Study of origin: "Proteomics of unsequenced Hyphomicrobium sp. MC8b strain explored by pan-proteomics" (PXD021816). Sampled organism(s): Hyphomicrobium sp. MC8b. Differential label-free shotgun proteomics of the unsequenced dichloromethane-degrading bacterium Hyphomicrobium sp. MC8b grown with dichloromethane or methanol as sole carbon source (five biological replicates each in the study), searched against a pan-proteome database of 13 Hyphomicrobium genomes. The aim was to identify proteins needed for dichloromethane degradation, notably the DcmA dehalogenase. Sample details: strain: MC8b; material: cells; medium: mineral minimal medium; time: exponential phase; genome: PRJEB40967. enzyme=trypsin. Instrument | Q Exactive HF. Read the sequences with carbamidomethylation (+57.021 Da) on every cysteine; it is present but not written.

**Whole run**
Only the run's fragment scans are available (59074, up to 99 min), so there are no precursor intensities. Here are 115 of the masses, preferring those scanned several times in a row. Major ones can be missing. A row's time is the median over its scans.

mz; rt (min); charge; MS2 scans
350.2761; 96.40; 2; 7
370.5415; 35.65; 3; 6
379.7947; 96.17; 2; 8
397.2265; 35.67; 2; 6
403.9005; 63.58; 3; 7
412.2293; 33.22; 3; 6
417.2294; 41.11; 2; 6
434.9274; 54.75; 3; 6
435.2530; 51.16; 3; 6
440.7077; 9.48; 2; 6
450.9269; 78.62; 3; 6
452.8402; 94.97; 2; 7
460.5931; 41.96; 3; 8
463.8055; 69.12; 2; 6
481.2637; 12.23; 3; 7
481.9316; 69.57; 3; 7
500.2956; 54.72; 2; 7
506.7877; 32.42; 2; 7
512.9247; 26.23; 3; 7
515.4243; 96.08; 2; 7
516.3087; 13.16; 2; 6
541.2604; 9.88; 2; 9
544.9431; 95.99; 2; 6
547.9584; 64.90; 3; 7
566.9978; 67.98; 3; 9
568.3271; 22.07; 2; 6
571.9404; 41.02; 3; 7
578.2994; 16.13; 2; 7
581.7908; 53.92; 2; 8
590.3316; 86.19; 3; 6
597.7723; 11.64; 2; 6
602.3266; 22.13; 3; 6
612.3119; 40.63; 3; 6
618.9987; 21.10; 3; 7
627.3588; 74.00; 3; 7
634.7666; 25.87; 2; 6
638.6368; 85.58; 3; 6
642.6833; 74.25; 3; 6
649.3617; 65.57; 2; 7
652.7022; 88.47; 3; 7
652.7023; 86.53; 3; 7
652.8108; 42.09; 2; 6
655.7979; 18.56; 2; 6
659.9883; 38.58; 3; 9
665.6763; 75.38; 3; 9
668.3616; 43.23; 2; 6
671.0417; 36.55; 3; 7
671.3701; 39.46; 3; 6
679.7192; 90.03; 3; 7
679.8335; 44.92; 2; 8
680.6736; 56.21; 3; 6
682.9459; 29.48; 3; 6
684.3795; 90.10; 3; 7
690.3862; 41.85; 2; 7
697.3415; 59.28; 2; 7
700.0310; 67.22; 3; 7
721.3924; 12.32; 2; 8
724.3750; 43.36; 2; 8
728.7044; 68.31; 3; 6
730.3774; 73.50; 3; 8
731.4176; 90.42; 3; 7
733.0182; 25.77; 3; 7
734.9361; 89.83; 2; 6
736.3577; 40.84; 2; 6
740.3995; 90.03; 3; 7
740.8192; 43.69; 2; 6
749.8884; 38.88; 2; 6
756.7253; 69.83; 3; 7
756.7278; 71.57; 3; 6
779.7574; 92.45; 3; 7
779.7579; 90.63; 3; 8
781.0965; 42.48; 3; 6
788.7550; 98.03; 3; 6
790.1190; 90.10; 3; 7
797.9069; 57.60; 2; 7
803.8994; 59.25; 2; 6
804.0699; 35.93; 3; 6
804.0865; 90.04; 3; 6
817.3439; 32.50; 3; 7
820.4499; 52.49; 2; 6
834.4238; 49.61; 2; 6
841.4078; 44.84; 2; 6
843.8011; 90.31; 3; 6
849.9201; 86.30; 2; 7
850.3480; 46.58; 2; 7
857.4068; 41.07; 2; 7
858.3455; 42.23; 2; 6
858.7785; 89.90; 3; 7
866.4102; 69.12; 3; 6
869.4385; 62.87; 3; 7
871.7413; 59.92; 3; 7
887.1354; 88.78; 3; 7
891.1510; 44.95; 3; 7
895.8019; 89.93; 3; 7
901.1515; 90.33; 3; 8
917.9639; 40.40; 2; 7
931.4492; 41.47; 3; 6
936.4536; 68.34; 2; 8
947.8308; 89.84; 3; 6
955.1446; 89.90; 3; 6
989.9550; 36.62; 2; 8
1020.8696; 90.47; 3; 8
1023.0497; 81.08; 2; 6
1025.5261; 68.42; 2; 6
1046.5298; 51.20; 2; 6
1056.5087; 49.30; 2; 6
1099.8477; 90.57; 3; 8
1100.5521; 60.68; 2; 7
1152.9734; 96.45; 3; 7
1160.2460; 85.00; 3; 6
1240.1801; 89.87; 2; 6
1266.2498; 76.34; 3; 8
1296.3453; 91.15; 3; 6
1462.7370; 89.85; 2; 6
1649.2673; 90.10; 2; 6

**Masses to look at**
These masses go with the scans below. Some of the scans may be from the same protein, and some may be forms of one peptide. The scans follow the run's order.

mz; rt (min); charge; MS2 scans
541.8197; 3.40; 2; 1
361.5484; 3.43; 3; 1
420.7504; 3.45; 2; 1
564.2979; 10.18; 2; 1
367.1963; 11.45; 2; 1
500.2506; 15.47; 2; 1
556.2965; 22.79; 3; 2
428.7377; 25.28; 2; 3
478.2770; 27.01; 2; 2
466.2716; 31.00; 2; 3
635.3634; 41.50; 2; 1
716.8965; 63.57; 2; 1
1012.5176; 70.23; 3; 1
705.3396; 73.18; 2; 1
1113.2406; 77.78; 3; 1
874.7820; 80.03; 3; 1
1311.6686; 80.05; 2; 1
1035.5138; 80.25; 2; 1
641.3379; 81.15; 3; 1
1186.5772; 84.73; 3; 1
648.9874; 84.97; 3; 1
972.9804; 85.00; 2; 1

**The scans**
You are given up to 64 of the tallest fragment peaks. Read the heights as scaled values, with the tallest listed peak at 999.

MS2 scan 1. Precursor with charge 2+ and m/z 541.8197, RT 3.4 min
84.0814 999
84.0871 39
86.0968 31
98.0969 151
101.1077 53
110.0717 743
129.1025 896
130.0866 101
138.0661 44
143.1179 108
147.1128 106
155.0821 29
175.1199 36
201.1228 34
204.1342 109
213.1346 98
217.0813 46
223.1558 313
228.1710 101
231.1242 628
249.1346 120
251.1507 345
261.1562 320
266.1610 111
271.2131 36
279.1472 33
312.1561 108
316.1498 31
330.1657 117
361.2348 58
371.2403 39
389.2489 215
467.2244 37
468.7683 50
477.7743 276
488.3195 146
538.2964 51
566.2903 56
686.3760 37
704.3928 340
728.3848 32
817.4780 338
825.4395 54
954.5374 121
Fragment assignments:
* 147.1128 = y1
* 204.1342 = y2
* 261.1562 = y3
* 389.2489 = y4
* 488.3195 = y5
* 704.3928 = y7
* 817.4780 = y8
* 954.5374 = y9
* 477.7743 = y9++
* 266.1610 = b2
* 468.7683 = b9++
* 129.1025 = y1-H2O
* 130.0866 = y1-NH3
* 371.2403 = y4-H2O
* 249.1346 = b2-NH3
* 361.2348 = b3-H2O
* 101.1077 = a1
* 201.1228 = internal LS
* 217.0813 = internal SE
* 223.1558 = internal HL-CO
* 228.1710 = internal VK
* 251.1507 = internal HL
* 312.1561 = internal LSE-H2O
* 316.1498 = internal SEV
* 330.1657 = internal LSE
* 467.2244 = internal HLSE
* 84.0814 = K-NH3 immonium
* 86.0968 = L/I immonium
* 110.0717 = H immonium
Peptide matches:
1. KHLSEVKGGK	0.99
Protein: Glycerate 2-kinase (SAMN04488557_0603, A0A1I7MWS1, Hyphomicrobium facile)

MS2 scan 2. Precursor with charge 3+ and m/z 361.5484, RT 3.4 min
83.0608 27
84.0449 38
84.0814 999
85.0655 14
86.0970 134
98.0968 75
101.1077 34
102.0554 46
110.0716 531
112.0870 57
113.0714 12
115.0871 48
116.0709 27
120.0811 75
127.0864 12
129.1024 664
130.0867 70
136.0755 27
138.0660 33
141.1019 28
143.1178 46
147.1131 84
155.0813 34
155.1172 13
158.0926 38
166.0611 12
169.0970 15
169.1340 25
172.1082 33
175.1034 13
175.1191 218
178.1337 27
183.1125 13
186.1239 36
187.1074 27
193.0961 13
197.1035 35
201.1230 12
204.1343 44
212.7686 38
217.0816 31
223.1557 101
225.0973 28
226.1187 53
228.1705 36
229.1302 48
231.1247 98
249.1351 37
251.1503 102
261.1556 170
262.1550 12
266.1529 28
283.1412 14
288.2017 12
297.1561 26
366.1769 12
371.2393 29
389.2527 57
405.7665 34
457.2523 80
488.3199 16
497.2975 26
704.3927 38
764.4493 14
Same neutral mass as scan 1, at another charge and at about the same time. Shared peaks include that scan's y1, y2, y3, y4, y5 and y7.
Fragment assignments:
* 147.1131 = y1
* 204.1343 = y2
* 261.1556 = y3
* 389.2527 = y4
* 488.3199 = y5
* 704.3927 = y7
* 129.1024 = y1-H2O
* 130.0867 = y1-NH3
* 186.1239 = y2-H2O
* 187.1074 = y2-NH3
* 371.2393 = y4-H2O
* 249.1351 = b2-NH3
* 101.1077 = a1
* 84.0449 = E-H2O immonium
* 84.0814 = K-NH3 immonium
* 86.0970 = L/I immonium
* 102.0554 = E immonium
* 110.0716 = H immonium
Peptide matches:
1. KHLSEVKGGK	0.99
Protein: Glycerate 2-kinase (SAMN04488557_0603, A0A1I7MWS1, Hyphomicrobium facile)

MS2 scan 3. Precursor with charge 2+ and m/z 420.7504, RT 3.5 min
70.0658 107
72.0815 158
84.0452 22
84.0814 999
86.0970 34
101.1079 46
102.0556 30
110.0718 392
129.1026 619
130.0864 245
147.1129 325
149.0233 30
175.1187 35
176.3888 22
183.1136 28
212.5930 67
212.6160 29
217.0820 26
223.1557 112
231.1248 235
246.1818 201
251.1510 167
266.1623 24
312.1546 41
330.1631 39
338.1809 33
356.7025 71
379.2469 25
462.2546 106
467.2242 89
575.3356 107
Relative to scan 2, the neutral mass is about 242.14 Da lighter. Recurring here: scan 2's y1. Shifted by that mass: scan 2's y5 to 246.1818 (y2 here), y7 to 462.2546 (y4 here).
Fragment assignments:
* 147.1129 = y1
* 246.1818 = y2
* 462.2546 = y4
* 575.3356 = y5
* 356.7025 = y6++
* 266.1623 = b2
* 379.2469 = b3
* 129.1026 = y1-H2O
* 130.0864 = y1-NH3
* 101.1079 = a1
* 338.1809 = internal HLS
* 467.2242 = internal HLSE
* 72.0815 = V immonium
* 84.0452 = E-H2O immonium
* 84.0814 = K-NH3 immonium
* 86.0970 = L/I immonium
* 102.0556 = E immonium
* 110.0718 = H immonium
Peptide matches:
1. KHLSEVK	0.99
Protein: Glycerate 2-kinase (SAMN04488557_0603, A0A1I7MWS1, Hyphomicrobium facile)

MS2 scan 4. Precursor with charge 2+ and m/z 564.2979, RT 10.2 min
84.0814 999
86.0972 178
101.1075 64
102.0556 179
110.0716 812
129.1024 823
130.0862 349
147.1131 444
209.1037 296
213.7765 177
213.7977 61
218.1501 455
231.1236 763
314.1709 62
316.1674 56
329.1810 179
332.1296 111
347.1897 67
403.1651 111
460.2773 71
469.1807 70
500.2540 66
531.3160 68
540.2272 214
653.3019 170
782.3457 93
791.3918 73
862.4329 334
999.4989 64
Fragment assignments: no assignments
Peptide matches: none found

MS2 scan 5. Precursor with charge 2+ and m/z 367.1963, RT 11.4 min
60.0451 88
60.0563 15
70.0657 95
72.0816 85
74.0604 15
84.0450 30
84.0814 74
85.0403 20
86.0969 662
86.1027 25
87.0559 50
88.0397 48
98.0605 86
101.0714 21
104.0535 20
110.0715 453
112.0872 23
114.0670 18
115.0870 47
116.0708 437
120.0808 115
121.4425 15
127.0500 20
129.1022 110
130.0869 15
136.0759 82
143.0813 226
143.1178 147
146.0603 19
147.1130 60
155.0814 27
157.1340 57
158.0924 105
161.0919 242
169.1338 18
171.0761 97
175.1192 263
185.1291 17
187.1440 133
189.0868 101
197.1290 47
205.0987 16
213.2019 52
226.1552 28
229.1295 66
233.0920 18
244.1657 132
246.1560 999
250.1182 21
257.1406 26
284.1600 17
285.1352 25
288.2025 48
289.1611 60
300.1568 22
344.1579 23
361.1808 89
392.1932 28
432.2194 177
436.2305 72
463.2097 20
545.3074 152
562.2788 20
Fragment assignments:
* 175.1192 = y1
* 246.1560 = y2
* 361.1808 = y3
* 432.2194 = y4
* 545.3074 = y5
* 189.0868 = b2
* 158.0924 = y1-NH3
* 229.1295 = y2-NH3
* 344.1579 = y3-NH3
* 171.0761 = b2-H2O
* 284.1600 = b3-H2O
* 60.0451 = a1
* 161.0919 = a2
* 157.1340 = internal LA-CO
* 185.1291 = internal LA
* 300.1568 = internal LAD
* 74.0604 = T immonium
* 86.0969 = L/I immonium
* 88.0397 = D immonium
* 112.0872 = R-NH3 immonium
Peptide matches:
1. STLADAR	0.99
Protein: Glycerate 2-kinase (SAMN04488557_0603, A0A1I7MWS1, Hyphomicrobium facile)

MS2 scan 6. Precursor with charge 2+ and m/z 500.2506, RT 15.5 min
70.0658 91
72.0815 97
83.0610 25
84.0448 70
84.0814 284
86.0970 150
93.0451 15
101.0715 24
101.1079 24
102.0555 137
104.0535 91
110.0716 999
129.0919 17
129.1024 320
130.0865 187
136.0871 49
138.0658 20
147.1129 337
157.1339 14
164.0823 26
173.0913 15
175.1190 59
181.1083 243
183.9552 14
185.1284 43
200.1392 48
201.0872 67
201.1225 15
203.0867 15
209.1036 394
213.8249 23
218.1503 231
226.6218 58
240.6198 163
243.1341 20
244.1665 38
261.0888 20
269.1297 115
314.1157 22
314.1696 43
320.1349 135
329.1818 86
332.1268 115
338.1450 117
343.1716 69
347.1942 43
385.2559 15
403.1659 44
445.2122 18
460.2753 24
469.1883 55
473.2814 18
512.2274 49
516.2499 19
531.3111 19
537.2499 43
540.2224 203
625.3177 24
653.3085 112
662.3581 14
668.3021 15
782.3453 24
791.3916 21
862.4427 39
Fragment assignments: no assignments
Peptide matches: not identified

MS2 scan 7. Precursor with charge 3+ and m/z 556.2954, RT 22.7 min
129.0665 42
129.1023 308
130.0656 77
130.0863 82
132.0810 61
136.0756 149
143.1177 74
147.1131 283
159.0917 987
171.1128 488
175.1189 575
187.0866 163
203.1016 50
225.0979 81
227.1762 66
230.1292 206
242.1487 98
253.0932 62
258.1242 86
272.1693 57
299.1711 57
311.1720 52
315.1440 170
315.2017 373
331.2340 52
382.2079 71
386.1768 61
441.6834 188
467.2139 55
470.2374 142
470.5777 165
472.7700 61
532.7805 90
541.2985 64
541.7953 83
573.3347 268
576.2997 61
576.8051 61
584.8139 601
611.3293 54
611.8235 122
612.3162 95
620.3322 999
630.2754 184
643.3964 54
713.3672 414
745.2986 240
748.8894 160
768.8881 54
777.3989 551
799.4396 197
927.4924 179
Fragment assignments:
* 175.1189 = y1
* 472.7700 = y8++
* 541.2985 = y9++
* 584.8139 = y10++
* 620.3322 = y11++
* 713.3672 = y12++
* 748.8894 = y13++
* 777.3989 = y14++
* 171.1128 = b2
* 242.1487 = b3
* 799.4396 = y7-NH3
* 927.4924 = y8-NH3
* 532.7805 = y9-NH3++
* 576.2997 = y10-NH3++
* 611.3293 = y11-H2O++
* 611.8235 = y11-NH3++
* 768.8881 = y14-NH3++
* 143.1177 = a2
* 129.0665 = internal GA
* 225.0979 = internal SH
* 230.1292 = internal AW-CO
* 258.1242 = internal AW
* 315.1440 = internal GAW
* 159.0917 = W immonium
* 541.7953 = y9++ 13C
* 576.8051 = y10-NH3++ 13C
Peptide matches:
1. IGAWASHQSR[Methyl]PLSSR	0.20
2. IGAWASHQSRPLSSR[Methyl]	0.05
Protein: Pyridoxine/pyridoxamine 5'-phosphate oxidase (pdxH, A0A1I7NFT8, Hyphomicrobium facile), if the peptide is right

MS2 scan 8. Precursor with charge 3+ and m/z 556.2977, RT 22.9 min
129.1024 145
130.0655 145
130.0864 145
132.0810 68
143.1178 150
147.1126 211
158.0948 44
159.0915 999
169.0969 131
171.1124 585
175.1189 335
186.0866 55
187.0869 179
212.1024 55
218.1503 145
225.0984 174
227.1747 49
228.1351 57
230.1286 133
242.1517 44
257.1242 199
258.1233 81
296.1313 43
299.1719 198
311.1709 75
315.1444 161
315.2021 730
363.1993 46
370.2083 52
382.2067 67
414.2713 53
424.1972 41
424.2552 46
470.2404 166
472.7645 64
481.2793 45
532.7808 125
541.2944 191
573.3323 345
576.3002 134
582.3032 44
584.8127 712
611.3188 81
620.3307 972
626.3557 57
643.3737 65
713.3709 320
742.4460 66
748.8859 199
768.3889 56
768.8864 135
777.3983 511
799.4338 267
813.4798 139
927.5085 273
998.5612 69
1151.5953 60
Fragment assignments:
* 363.1993 = y3
* 573.3323 = y5
* 472.7645 = y8++
* 541.2944 = y9++
* 584.8127 = y10++
* 620.3307 = y11++
* 713.3709 = y12++
* 748.8859 = y13++
* 777.3983 = y14++
* 171.1124 = b2
* 242.1517 = b3
* 230.1286 = y4-NH3++
* 799.4338 = y7-NH3
* 927.5085 = y8-NH3
* 532.7808 = y9-NH3++
* 1151.5953 = y10-NH3
* 576.3002 = y10-NH3++
* 611.3188 = y11-H2O++
* 768.3889 = y14-H2O++
* 768.8864 = y14-NH3++
* 143.1178 = a2
* 225.0984 = internal SH
* 258.1233 = internal AW
* 315.1444 = internal GAW
* 159.0915 = W immonium
Peptide matches:
1. IGAWASHQSRPLSSR[Methyl]	0.30
2. IGAWASHQSR[Methyl]PLSSR	0.25
Protein: Pyridoxine/pyridoxamine 5'-phosphate oxidase (pdxH, A0A1I7NFT8, Hyphomicrobium facile), if the peptide is right

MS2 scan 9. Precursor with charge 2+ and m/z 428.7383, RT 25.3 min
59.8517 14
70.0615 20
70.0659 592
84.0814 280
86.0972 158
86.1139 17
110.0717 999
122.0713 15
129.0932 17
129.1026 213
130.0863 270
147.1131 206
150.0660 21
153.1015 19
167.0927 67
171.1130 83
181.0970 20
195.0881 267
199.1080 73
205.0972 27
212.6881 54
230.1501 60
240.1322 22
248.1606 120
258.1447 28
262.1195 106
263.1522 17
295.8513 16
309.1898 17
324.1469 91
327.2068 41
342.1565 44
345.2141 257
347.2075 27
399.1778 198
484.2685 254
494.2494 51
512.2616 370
Fragment assignments:
* 147.1131 = y1
* 248.1606 = y2
* 345.2141 = y3
* 195.0881 = b2
* 342.1565 = b3
* 399.1778 = b4
* 512.2616 = b5
* 129.1026 = y1-H2O
* 130.0863 = y1-NH3
* 230.1501 = y2-H2O
* 327.2068 = y3-H2O
* 324.1469 = b3-H2O
* 494.2494 = b5-H2O
* 167.0927 = a2
* 484.2685 = a5
* 171.1130 = internal GL
* 181.0970 = internal PT-H2O
* 199.1080 = internal PT
* 205.0972 = internal GF
* 262.1195 = internal GFG
* 70.0659 = P immonium
* 84.0814 = K-NH3 immonium
* 86.0972 = L/I immonium
* 110.0717 = H immonium
Peptide matches:
1. HGFGLPTK	0.99
Protein: a variant or close relative of Glycerate 2-kinase (SAMN04488557_0603, A0A1I7MWS1, Hyphomicrobium facile)

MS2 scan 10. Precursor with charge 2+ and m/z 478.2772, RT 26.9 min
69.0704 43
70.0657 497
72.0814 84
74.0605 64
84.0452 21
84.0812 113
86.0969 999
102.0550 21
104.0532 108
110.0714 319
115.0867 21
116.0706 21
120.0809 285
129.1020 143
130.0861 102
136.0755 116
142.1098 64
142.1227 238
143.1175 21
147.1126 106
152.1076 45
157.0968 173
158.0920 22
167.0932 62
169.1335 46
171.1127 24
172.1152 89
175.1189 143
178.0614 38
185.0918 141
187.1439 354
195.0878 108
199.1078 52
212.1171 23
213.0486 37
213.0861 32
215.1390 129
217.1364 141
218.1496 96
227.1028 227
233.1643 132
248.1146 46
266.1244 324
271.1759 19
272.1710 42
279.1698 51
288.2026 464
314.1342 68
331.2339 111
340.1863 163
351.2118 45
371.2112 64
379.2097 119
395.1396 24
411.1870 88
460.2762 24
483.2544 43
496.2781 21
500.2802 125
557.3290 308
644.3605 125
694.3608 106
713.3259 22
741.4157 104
Fragment assignments:
* 147.1126 = y1
* 218.1496 = y2
* 331.2339 = y3
* 460.2762 = y4
* 557.3290 = y5
* 279.1698 = y5++
* 644.3605 = y6
* 741.4157 = y7
* 371.2112 = y7++
* 215.1390 = b2
* 496.2781 = b5
* 129.1020 = y1-H2O
* 130.0861 = y1-NH3
* 187.1439 = a2
* 314.1342 = internal SPE
* 340.1863 = internal PEI
* 411.1870 = internal PSPE
* 70.0657 = P immonium
* 74.0605 = T immonium
* 84.0452 = E-H2O immonium
* 84.0812 = K-NH3 immonium
* 86.0969 = L/I immonium
* 102.0550 = E immonium
Peptide matches:
1. ITPSPEIAK	0.99
Protein: Glycerate 2-kinase (SAMN04488557_0603, A0A1I7MWS1, Hyphomicrobium facile)

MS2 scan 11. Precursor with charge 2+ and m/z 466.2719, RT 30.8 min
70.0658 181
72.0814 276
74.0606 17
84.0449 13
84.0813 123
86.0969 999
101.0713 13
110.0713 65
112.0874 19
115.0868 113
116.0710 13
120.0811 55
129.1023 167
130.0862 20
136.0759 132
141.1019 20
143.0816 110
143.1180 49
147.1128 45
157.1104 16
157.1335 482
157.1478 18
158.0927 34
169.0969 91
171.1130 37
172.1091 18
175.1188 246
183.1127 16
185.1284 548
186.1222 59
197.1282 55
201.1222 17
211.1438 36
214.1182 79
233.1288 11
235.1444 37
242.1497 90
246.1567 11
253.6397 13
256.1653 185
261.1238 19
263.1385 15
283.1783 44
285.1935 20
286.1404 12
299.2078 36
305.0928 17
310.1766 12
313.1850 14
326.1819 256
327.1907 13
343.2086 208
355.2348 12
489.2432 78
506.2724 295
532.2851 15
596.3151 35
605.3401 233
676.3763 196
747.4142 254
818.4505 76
Fragment assignments:
* 175.1188 = y1
* 246.1567 = y2
* 343.2086 = y3
* 506.2724 = y4
* 253.6397 = y4++
* 605.3401 = y5
* 676.3763 = y6
* 747.4142 = y7
* 818.4505 = y8
* 185.1284 = b2
* 256.1653 = b3
* 158.0927 = y1-NH3
* 326.1819 = y3-NH3
* 489.2432 = y4-NH3
* 157.1335 = a2
* 115.0868 = internal AA-CO
* 141.1019 = internal PA-CO
* 143.0816 = internal AA
* 143.1180 = internal AV-CO
* 169.0969 = internal PA
* 171.1130 = internal AV
* 214.1182 = internal AAA
* 233.1288 = internal YP-CO
* 235.1444 = internal VY-CO
* 242.1497 = internal AAV
* 261.1238 = internal YP
* 263.1385 = internal VY
* 313.1850 = internal AAAV
* 70.0658 = P immonium
* 72.0814 = V immonium
* 86.0969 = L/I immonium
* 112.0874 = R-NH3 immonium
* 136.0759 = Y immonium
Peptide matches:
1. LAAAVYPAR	0.99
Protein: Glycerate 2-kinase (SAMN04488557_0603, A0A1I7MWS1, Hyphomicrobium facile)

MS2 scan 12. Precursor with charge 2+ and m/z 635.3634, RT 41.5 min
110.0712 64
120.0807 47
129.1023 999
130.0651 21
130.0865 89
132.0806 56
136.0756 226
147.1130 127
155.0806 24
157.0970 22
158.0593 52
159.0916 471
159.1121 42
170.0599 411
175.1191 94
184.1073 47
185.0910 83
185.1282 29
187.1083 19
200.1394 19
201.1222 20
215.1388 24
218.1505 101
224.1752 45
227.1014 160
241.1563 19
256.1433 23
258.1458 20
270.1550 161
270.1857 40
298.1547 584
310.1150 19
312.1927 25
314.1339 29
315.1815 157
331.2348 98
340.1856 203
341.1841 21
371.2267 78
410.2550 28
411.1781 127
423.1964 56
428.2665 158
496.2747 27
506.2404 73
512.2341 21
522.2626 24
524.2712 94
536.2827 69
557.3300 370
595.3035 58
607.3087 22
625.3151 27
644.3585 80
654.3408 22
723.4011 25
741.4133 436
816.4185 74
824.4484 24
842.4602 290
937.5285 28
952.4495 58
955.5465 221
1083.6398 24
Compared with scan 10, this peptide measures about 314.17 Da heavier. Shared peaks include that scan's y1, y2, y3, y5, y6 and y7.
Fragment assignments:
* 147.1130 = y1
* 218.1505 = y2
* 331.2348 = y3
* 557.3300 = y5
* 644.3585 = y6
* 741.4133 = y7
* 842.4602 = y8
* 955.5465 = y9
* 1083.6398 = y10
* 315.1815 = b2
* 428.2665 = b3
* 129.1023 = y1-H2O
* 130.0865 = y1-NH3
* 200.1394 = y2-H2O
* 201.1222 = y2-NH3
* 723.4011 = y7-H2O
* 824.4484 = y8-H2O
* 937.5285 = y9-H2O
* 298.1547 = b2-NH3
* 410.2550 = b3-H2O
* 157.0970 = internal PS-CO
* 185.0910 = internal PS
* 185.1282 = internal IA
* 215.1388 = internal IT
* 227.1014 = internal PE
* 312.1927 = internal ITP
* 314.1339 = internal SPE
* 340.1856 = internal PEI
* 524.2712 = internal PSPEI
* 159.0916 = W immonium
Peptide matches:
1. WKITPSPEIAK	0.99
Protein: Glycerate 2-kinase (SAMN04488557_0603, A0A1I7MWS1, Hyphomicrobium facile)

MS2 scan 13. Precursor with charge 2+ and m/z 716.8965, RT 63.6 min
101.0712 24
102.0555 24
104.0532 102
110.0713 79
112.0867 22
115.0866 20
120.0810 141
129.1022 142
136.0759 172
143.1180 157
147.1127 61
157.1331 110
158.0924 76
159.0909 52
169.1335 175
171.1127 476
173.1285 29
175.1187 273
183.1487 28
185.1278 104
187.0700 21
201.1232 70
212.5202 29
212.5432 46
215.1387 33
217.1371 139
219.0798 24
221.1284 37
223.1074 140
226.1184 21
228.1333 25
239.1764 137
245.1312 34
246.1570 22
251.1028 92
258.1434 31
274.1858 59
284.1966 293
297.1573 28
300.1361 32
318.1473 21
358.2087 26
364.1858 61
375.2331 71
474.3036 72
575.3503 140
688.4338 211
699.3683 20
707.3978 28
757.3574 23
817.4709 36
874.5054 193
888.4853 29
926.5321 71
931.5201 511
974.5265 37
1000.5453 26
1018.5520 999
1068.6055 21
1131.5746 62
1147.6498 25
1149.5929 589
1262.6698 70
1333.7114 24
Fragment assignments:
* 175.1187 = y1
* 274.1858 = y2
* 375.2331 = y3
* 474.3036 = y4
* 575.3503 = y5
* 688.4338 = y6
* 817.4709 = y7
* 874.5054 = y8
* 931.5201 = y9
* 1018.5520 = y10
* 1149.5929 = y11
* 1262.6698 = y12
* 1333.7114 = y13
* 171.1127 = b2
* 284.1966 = b3
* 158.0924 = y1-NH3
* 358.2087 = y3-NH3
* 1000.5453 = y10-H2O
* 1131.5746 = y11-H2O
* 143.1180 = a2
* 157.1331 = internal AI-CO
* 173.1285 = internal TV-CO
* 185.1278 = internal AI
* 187.0700 = internal GE
* 201.1232 = internal TV
* 215.1387 = internal LT
* 217.1371 = internal IM-CO
* 219.0798 = internal MS
* 245.1312 = internal IM
* 102.0555 = E immonium
* 104.0532 = M immonium
* 112.0867 = R-NH3 immonium
Peptide matches:
1. VAIMSGGELTVTVR	0.99
Protein: Glycerate 2-kinase (SAMN04488557_0603, A0A1I7MWS1, Hyphomicrobium facile)

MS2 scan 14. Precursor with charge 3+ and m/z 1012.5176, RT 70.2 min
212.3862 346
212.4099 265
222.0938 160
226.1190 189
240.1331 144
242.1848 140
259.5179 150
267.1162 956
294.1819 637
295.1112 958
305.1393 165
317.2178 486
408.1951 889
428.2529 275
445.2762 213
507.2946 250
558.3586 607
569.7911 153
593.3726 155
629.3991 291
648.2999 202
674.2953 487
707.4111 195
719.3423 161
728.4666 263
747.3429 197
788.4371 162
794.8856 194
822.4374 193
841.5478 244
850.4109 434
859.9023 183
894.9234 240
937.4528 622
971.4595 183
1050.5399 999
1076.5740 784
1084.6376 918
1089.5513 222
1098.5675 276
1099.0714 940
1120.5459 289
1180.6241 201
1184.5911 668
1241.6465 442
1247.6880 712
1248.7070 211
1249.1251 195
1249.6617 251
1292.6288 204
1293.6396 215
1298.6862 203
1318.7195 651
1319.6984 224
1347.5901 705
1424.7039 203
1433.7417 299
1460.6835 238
Fragment assignments:
* 317.2178 = y3
* 445.2762 = y4
* 558.3586 = y5
* 629.3991 = y6
* 728.4666 = y7
* 841.5478 = y8
* 1084.6376 = y11
* 1247.6880 = y12
* 1318.7195 = y13
* 788.4371 = y15++
* 1180.6241 = y22++
* 295.1112 = b2
* 408.1951 = b3
* 1347.5901 = b11
* 674.2953 = b11++
* 1460.6835 = b12
* 794.8856 = b13++
* 894.9234 = b15++
* 242.1848 = y2-H2O
* 428.2529 = y4-NH3
* 850.4109 = b14-H2O++
* 267.1162 = a2
Peptide matches:
1. MYLMHAADREEIKEAYAGDIVALQGLK	0.99

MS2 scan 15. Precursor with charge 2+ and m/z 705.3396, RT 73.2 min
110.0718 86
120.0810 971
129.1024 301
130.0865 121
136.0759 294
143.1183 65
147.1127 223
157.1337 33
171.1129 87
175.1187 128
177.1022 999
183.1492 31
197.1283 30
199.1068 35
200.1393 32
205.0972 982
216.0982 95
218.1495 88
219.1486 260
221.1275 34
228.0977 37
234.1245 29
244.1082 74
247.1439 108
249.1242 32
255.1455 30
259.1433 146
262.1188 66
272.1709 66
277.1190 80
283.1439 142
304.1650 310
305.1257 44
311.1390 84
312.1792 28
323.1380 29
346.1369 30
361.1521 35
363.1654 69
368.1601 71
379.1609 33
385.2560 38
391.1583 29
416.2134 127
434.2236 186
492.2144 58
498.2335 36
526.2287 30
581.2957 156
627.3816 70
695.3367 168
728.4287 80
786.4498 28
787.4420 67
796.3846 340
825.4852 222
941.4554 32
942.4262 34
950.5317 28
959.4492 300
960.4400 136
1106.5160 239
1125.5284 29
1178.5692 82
Fragment assignments:
* 147.1127 = y1
* 218.1495 = y2
* 434.2236 = y4
* 581.2957 = y5
* 695.3367 = y6
* 796.3846 = y7
* 959.4492 = y8
* 1106.5160 = y9
* 205.0972 = b2
* 304.1650 = b3
* 129.1024 = y1-H2O
* 130.0865 = y1-NH3
* 200.1393 = y2-H2O
* 416.2134 = y4-H2O
* 942.4262 = y8-NH3
* 177.1022 = a2
* 216.0982 = internal TN
* 219.1486 = internal FV-CO
* 234.1245 = internal NF-CO
* 247.1439 = internal FV
* 249.1242 = internal FE-CO
* 262.1188 = internal NF
* 277.1190 = internal FE
* 283.1439 = internal FY-CO
* 311.1390 = internal FY
* 361.1521 = internal YTN-H2O
* 363.1654 = internal TNF
* 379.1609 = internal YTN
* 391.1583 = internal NFE
* 526.2287 = internal FYTN
* 120.0810 = F immonium
* 136.0759 = Y immonium
Peptide matches:
1. GFVFYTNFESAK	0.99
Protein: Pyridoxine/pyridoxamine 5'-phosphate oxidase (pdxH, A0A1I7NFT8, Hyphomicrobium facile)

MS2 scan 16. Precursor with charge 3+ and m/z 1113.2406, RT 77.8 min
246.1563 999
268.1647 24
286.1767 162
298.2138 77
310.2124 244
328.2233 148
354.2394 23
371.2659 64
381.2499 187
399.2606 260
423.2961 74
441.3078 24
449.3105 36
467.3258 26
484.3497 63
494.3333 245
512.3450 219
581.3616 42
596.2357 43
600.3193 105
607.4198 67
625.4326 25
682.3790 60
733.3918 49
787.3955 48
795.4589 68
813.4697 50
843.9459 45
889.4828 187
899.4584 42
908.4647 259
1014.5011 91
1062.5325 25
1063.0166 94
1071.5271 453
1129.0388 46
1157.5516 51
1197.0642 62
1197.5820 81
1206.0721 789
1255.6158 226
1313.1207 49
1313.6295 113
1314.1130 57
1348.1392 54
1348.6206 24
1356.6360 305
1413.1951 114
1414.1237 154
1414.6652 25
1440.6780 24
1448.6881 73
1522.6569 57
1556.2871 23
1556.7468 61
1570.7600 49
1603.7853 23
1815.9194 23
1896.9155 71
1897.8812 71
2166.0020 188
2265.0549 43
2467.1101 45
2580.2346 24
Fragment assignments:
* 246.1563 = y2
* 733.3918 = y7
* 889.4828 = y8
* 787.3955 = y16++
* 843.9459 = y17++
* 1815.9194 = y18
* 908.4647 = y18++
* 1014.5011 = y20++
* 1071.5271 = y21++
* 1129.0388 = y22++
* 1157.5516 = y23++
* 1206.0721 = y24++
* 1255.6158 = y25++
* 1313.1207 = y26++
* 1356.6360 = y27++
* 1413.1951 = y28++
* 1448.6881 = y29++
* 328.2233 = b3
* 441.3078 = b4
* 512.3450 = b5
* 625.4326 = b6
* 1556.7468 = y16-NH3
* 899.4584 = y18-H2O++
* 1062.5325 = y21-H2O++
* 1063.0166 = y21-NH3++
* 1197.0642 = y24-H2O++
* 1197.5820 = y24-NH3++
* 1348.1392 = y27-NH3++
* 1603.7853 = y32-NH3++
* 310.2124 = b3-H2O
* 423.2961 = b4-H2O
* 494.3333 = b5-H2O
* 607.4198 = b6-H2O
* 484.3497 = a5
* 268.1647 = internal TLA-H2O
* 286.1767 = internal TLA
* 298.2138 = internal LAI
* 399.2606 = internal LTLA
* 596.2357 = internal PGDNPD
* 1313.6295 = y26++ 13C
Peptide matches:
1. LLTLAISDVPGDNPDEIGSGPTVADRSTLADAR with an M+1 precursor	0.99
Protein: Glycerate 2-kinase (SAMN04488557_0603, A0A1I7MWS1, Hyphomicrobium facile)

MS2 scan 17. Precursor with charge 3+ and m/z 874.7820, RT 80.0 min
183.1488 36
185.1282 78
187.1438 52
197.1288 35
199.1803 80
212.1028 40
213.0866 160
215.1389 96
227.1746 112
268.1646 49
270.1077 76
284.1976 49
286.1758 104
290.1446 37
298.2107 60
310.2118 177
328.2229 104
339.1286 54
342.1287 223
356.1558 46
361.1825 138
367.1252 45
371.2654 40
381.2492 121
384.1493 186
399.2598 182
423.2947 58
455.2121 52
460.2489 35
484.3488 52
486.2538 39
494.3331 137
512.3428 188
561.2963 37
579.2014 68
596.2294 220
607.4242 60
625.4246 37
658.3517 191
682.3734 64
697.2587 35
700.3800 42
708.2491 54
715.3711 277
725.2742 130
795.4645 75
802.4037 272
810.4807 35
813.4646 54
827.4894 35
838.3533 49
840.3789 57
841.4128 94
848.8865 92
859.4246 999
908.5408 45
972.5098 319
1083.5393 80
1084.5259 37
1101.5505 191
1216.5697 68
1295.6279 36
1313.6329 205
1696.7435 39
Fragment assignments:
* 290.1446 = y2
* 361.1825 = y3
* 460.2489 = y4
* 561.2963 = y5
* 658.3517 = y6
* 715.3711 = y7
* 802.4037 = y8
* 859.4246 = y9
* 972.5098 = y10
* 1101.5505 = y11
* 1216.5697 = y12
* 1313.6329 = y13
* 848.8865 = y17++
* 227.1746 = b2
* 328.2229 = b3
* 512.3428 = b5
* 625.4246 = b6
* 827.4894 = b8
* 841.4128 = y9-H2O
* 1083.5393 = y11-H2O
* 1084.5259 = y11-NH3
* 1295.6279 = y13-H2O
* 840.3789 = y17-NH3++
* 310.2118 = b3-H2O
* 423.2947 = b4-H2O
* 494.3331 = b5-H2O
* 607.4242 = b6-H2O
* 908.5408 = b9-H2O
* 199.1803 = a2
* 484.3488 = a5
* 185.1282 = internal LA
* 187.1438 = internal LT-CO
* 197.1288 = internal VP
* 212.1028 = internal NP
* 213.0866 = internal PD
* 215.1389 = internal LT
* 268.1646 = internal TLA-H2O
* 270.1077 = internal PGD
* 286.1758 = internal TLA
* 298.2107 = internal LAI
* 342.1287 = internal PDE
* 384.1493 = internal PGDN
* 399.2598 = internal LTLA
* 455.2121 = internal PDEI
* 596.2294 = internal PGDNPD
Peptide matches:
1. LLTLAISDVPGDNPDEIGSGPTVADR	0.99
Protein: Glycerate 2-kinase (SAMN04488557_0603, A0A1I7MWS1, Hyphomicrobium facile)

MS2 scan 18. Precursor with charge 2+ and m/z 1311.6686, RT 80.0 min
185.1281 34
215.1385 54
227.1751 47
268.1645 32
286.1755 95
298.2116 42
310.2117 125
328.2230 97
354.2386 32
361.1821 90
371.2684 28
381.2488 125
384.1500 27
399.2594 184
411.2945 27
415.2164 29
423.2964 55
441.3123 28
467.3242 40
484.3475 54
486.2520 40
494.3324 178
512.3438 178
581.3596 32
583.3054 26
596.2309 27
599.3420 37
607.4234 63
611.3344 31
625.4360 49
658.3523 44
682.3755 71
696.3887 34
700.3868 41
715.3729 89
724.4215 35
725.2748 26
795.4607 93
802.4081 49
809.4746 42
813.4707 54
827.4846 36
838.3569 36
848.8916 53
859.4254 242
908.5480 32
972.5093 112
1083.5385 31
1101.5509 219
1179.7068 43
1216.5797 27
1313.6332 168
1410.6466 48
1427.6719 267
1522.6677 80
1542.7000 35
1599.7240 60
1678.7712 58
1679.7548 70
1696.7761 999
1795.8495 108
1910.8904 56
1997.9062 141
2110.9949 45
The same neutral mass as scan 17, in a different charge state and at about the same time. The peaks in common include scan 17's y7, y8, y9, y10, y11, y12, y13 and y17++.
Fragment assignments:
* 361.1821 = y3
* 658.3523 = y6
* 715.3729 = y7
* 802.4081 = y8
* 859.4254 = y9
* 972.5093 = y10
* 1101.5509 = y11
* 1216.5797 = y12
* 1313.6332 = y13
* 1427.6719 = y14
* 1542.7000 = y15
* 1599.7240 = y16
* 1696.7761 = y17
* 848.8916 = y17++
* 1795.8495 = y18
* 1997.9062 = y20
* 2110.9949 = y21
* 227.1751 = b2
* 328.2230 = b3
* 512.3438 = b5
* 827.4846 = b8
* 1083.5385 = y11-H2O
* 1410.6466 = y14-NH3
* 1678.7712 = y17-H2O
* 1679.7548 = y17-NH3
* 310.2117 = b3-H2O
* 423.2964 = b4-H2O
* 494.3324 = b5-H2O
* 607.4234 = b6-H2O
* 809.4746 = b8-H2O
* 908.5480 = b9-H2O
* 484.3475 = a5
* 185.1281 = internal LA
* 215.1385 = internal LT
* 268.1645 = internal TLA-H2O
* 286.1755 = internal TLA
* 298.2116 = internal LAI
* 384.1500 = internal PGDN
* 399.2594 = internal LTLA
* 415.2164 = internal ISDV
* 596.2309 = internal PGDNPD
Peptide matches:
1. LLTLAISDVPGDNPDEIGSGPTVADR	0.99
Protein: Glycerate 2-kinase (SAMN04488557_0603, A0A1I7MWS1, Hyphomicrobium facile)

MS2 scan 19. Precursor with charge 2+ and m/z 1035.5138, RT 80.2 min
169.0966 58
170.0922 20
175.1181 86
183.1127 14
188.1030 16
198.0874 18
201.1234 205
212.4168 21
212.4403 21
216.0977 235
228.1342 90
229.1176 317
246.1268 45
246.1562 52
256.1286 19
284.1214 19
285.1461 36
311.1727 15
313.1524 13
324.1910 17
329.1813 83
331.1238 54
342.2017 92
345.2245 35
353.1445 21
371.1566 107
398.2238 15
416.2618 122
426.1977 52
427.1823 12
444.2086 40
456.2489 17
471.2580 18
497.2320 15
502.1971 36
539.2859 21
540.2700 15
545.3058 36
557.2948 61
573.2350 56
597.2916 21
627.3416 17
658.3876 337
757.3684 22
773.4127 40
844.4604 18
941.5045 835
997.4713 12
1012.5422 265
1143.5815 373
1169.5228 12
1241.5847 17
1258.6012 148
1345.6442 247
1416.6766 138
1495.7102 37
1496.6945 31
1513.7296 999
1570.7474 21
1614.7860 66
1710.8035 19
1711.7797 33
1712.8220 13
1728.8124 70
Fragment assignments: no assignments
Peptide matches: no peptide assigned

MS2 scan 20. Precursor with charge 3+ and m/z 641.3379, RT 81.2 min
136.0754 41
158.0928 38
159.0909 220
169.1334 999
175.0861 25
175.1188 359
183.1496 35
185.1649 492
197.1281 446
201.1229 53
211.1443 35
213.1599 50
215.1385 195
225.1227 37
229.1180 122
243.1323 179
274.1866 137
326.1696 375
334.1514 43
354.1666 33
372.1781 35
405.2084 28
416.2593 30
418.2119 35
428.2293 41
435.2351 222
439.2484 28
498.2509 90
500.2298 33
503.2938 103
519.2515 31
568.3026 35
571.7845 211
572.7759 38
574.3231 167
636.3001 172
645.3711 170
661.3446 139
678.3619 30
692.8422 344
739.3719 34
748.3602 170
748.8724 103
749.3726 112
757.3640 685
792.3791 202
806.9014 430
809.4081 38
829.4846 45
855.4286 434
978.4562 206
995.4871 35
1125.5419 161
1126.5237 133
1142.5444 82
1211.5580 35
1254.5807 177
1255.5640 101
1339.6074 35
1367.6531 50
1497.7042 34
Fragment assignments:
* 175.1188 = y1
* 435.2351 = y3
* 678.3619 = y5
* 809.4081 = y6
* 405.2084 = y6++
* 995.4871 = y7
* 498.2509 = y7++
* 1142.5444 = y8
* 571.7845 = y8++
* 636.3001 = y9++
* 692.8422 = y10++
* 757.3640 = y11++
* 806.9014 = y12++
* 855.4286 = y13++
* 213.1599 = b2
* 158.0928 = y1-NH3
* 418.2119 = y3-NH3
* 661.3446 = y5-NH3
* 792.3791 = y6-NH3
* 978.4562 = y7-NH3
* 1125.5419 = y8-NH3
* 1254.5807 = y9-NH3
* 1367.6531 = y10-NH3
* 748.3602 = y11-H2O++
* 185.1649 = a2
* 169.1334 = internal PV-CO
* 183.1496 = internal LP-CO
* 197.1281 = internal PV
* 201.1229 = internal VE-CO
* 211.1443 = internal LP
* 215.1385 = internal EI-CO
* 225.1227 = internal EI-H2O
* 229.1180 = internal VE
* 243.1323 = internal EI
* 326.1696 = internal PVE
* 354.1666 = internal EIE-H2O
* 372.1781 = internal EIE
* 136.0754 = Y immonium
* 159.0909 = W immonium
Peptide matches:
1. VLPVEIEFWMSRPYR	0.99
Protein: Pyridoxine/pyridoxamine 5'-phosphate oxidase (pdxH, A0A1I7NFT8, Hyphomicrobium facile)

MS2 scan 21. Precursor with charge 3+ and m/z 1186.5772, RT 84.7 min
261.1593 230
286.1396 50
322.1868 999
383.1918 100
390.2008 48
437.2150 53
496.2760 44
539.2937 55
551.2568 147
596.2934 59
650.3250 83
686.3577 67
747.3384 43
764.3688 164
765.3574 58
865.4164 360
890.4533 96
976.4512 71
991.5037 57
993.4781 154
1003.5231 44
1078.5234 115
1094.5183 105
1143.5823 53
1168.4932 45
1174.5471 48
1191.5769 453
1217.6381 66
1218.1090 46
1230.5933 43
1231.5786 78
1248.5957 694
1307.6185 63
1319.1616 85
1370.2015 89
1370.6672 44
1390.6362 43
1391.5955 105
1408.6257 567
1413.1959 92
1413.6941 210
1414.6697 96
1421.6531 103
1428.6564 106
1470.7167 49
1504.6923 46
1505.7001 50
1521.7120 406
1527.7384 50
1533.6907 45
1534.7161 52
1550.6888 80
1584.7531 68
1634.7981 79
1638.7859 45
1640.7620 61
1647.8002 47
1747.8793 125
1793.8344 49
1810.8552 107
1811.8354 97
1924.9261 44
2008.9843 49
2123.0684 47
Fragment assignments:
* 322.1868 = y2
* 437.2150 = y3
* 551.2568 = y4
* 650.3250 = y5
* 764.3688 = y6
* 865.4164 = y7
* 993.4781 = y8
* 1094.5183 = y9
* 1191.5769 = y10
* 596.2934 = y10++
* 1248.5957 = y11
* 1408.6257 = y12
* 1521.7120 = y13
* 1634.7981 = y14
* 1747.8793 = y15
* 1143.5823 = y20++
* 1319.1616 = y23++
* 1413.1959 = y25++
* 1470.7167 = y26++
* 1527.7384 = y27++
* 1584.7531 = y28++
* 261.1593 = b2
* 390.2008 = b3
* 1428.6564 = b12
* 1638.7859 = b14
* 1810.8552 = b16
* 747.3384 = y6-NH3
* 976.4512 = y8-NH3
* 1174.5471 = y10-NH3
* 1230.5933 = y11-H2O
* 1231.5786 = y11-NH3
* 1391.5955 = y12-NH3
* 1504.6923 = y13-NH3
* 1640.7620 = y29-NH3++
* 1793.8344 = b16-NH3
* 286.1396 = internal LGD
* 383.1918 = internal PLGD
* 496.2760 = internal PLGDL
* 1413.6941 = y25++ 13C
* 1505.7001 = y13-NH3 13C
Peptide matches:
1. FLENNDSTGFFRPLGDLILCGPTQTNVNDFR	0.99
Protein: Glycerate 2-kinase (SAMN04488557_0603, A0A1I7MWS1, Hyphomicrobium facile)

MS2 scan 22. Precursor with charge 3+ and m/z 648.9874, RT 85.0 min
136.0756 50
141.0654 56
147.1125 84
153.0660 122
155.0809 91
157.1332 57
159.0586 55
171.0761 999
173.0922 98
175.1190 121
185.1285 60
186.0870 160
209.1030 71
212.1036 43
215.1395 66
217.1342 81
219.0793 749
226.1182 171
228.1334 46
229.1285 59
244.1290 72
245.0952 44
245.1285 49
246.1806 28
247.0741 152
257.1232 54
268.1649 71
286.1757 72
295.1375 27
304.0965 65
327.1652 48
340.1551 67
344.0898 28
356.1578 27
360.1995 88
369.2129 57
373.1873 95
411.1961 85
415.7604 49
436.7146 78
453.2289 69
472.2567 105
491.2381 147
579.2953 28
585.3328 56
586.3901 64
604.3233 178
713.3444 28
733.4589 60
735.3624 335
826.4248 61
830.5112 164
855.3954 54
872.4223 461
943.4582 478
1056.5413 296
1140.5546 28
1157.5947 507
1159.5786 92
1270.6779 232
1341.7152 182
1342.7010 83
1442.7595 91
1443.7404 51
Fragment assignments: no assignments
Peptide matches: unassigned

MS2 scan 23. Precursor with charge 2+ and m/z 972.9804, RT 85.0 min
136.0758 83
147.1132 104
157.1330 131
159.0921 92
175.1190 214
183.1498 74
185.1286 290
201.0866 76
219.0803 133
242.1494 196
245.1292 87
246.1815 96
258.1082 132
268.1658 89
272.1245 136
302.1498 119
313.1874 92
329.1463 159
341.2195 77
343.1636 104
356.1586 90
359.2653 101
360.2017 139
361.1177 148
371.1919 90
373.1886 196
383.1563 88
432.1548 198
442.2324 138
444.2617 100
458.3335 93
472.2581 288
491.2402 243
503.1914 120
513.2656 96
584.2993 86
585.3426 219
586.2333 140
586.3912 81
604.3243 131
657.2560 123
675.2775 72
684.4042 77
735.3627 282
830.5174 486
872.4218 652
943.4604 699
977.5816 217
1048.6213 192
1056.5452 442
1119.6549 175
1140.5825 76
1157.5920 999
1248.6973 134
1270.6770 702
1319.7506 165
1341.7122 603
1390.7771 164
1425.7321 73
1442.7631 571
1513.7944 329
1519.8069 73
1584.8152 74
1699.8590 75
Fragment assignments: no assignments
Peptide matches: no reliable match

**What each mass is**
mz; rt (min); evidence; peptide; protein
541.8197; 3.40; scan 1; KHLSEVKGGK; Glycerate 2-kinase (A0A1I7MWS1)
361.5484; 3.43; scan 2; KHLSEVKGGK; Glycerate 2-kinase (A0A1I7MWS1)
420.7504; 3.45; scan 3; KHLSEVK; Glycerate 2-kinase (A0A1I7MWS1)
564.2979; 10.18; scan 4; unknown; -
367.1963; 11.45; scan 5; STLADAR; Glycerate 2-kinase (A0A1I7MWS1)
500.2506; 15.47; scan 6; unknown; -
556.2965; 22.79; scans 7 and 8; IGAWASHQSRPLSSR[Methyl] (only a guess); pdxH, if the peptide is right
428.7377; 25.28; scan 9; HGFGLPTK; a variant or close relative of Glycerate 2-kinase (A0A1I7MWS1)
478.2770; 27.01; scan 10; ITPSPEIAK; Glycerate 2-kinase (A0A1I7MWS1)
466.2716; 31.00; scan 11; LAAAVYPAR; Glycerate 2-kinase (A0A1I7MWS1)
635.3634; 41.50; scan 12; WKITPSPEIAK; Glycerate 2-kinase (A0A1I7MWS1)
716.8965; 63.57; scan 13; VAIMSGGELTVTVR; Glycerate 2-kinase (A0A1I7MWS1)
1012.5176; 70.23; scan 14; MYLMHAADREEIKEAYAGDIVALQGLK; -
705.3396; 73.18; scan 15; GFVFYTNFESAK; pdxH
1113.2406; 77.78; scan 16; LLTLAISDVPGDNPDEIGSGPTVADRSTLADAR with an M+1 precursor; Glycerate 2-kinase (A0A1I7MWS1)
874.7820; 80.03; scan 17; LLTLAISDVPGDNPDEIGSGPTVADR; Glycerate 2-kinase (A0A1I7MWS1)
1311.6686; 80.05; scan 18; LLTLAISDVPGDNPDEIGSGPTVADR; Glycerate 2-kinase (A0A1I7MWS1)
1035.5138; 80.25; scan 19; unknown; -
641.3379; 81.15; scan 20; VLPVEIEFWMSRPYR; pdxH
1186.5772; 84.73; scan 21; FLENNDSTGFFRPLGDLILCGPTQTNVNDFR; Glycerate 2-kinase (A0A1I7MWS1)
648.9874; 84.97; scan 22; unknown; -
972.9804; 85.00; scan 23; unknown; -

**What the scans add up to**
- Scans 1, 2, 3, 5, 9, 10, 11, 12, 13, 16, 17, 18 and 21: 11 peptides of Glycerate 2-kinase (SAMN04488557_0603, A0A1I7MWS1, Hyphomicrobium facile) or of its close relatives.
- Scans 15 and 20: 2 peptides of Pyridoxine/pyridoxamine 5'-phosphate oxidase (pdxH, A0A1I7NFT8, Hyphomicrobium facile). These scans cover residues 80-91 and 185-199 of its 222 residues. Scans 7 and 8 may belong here too.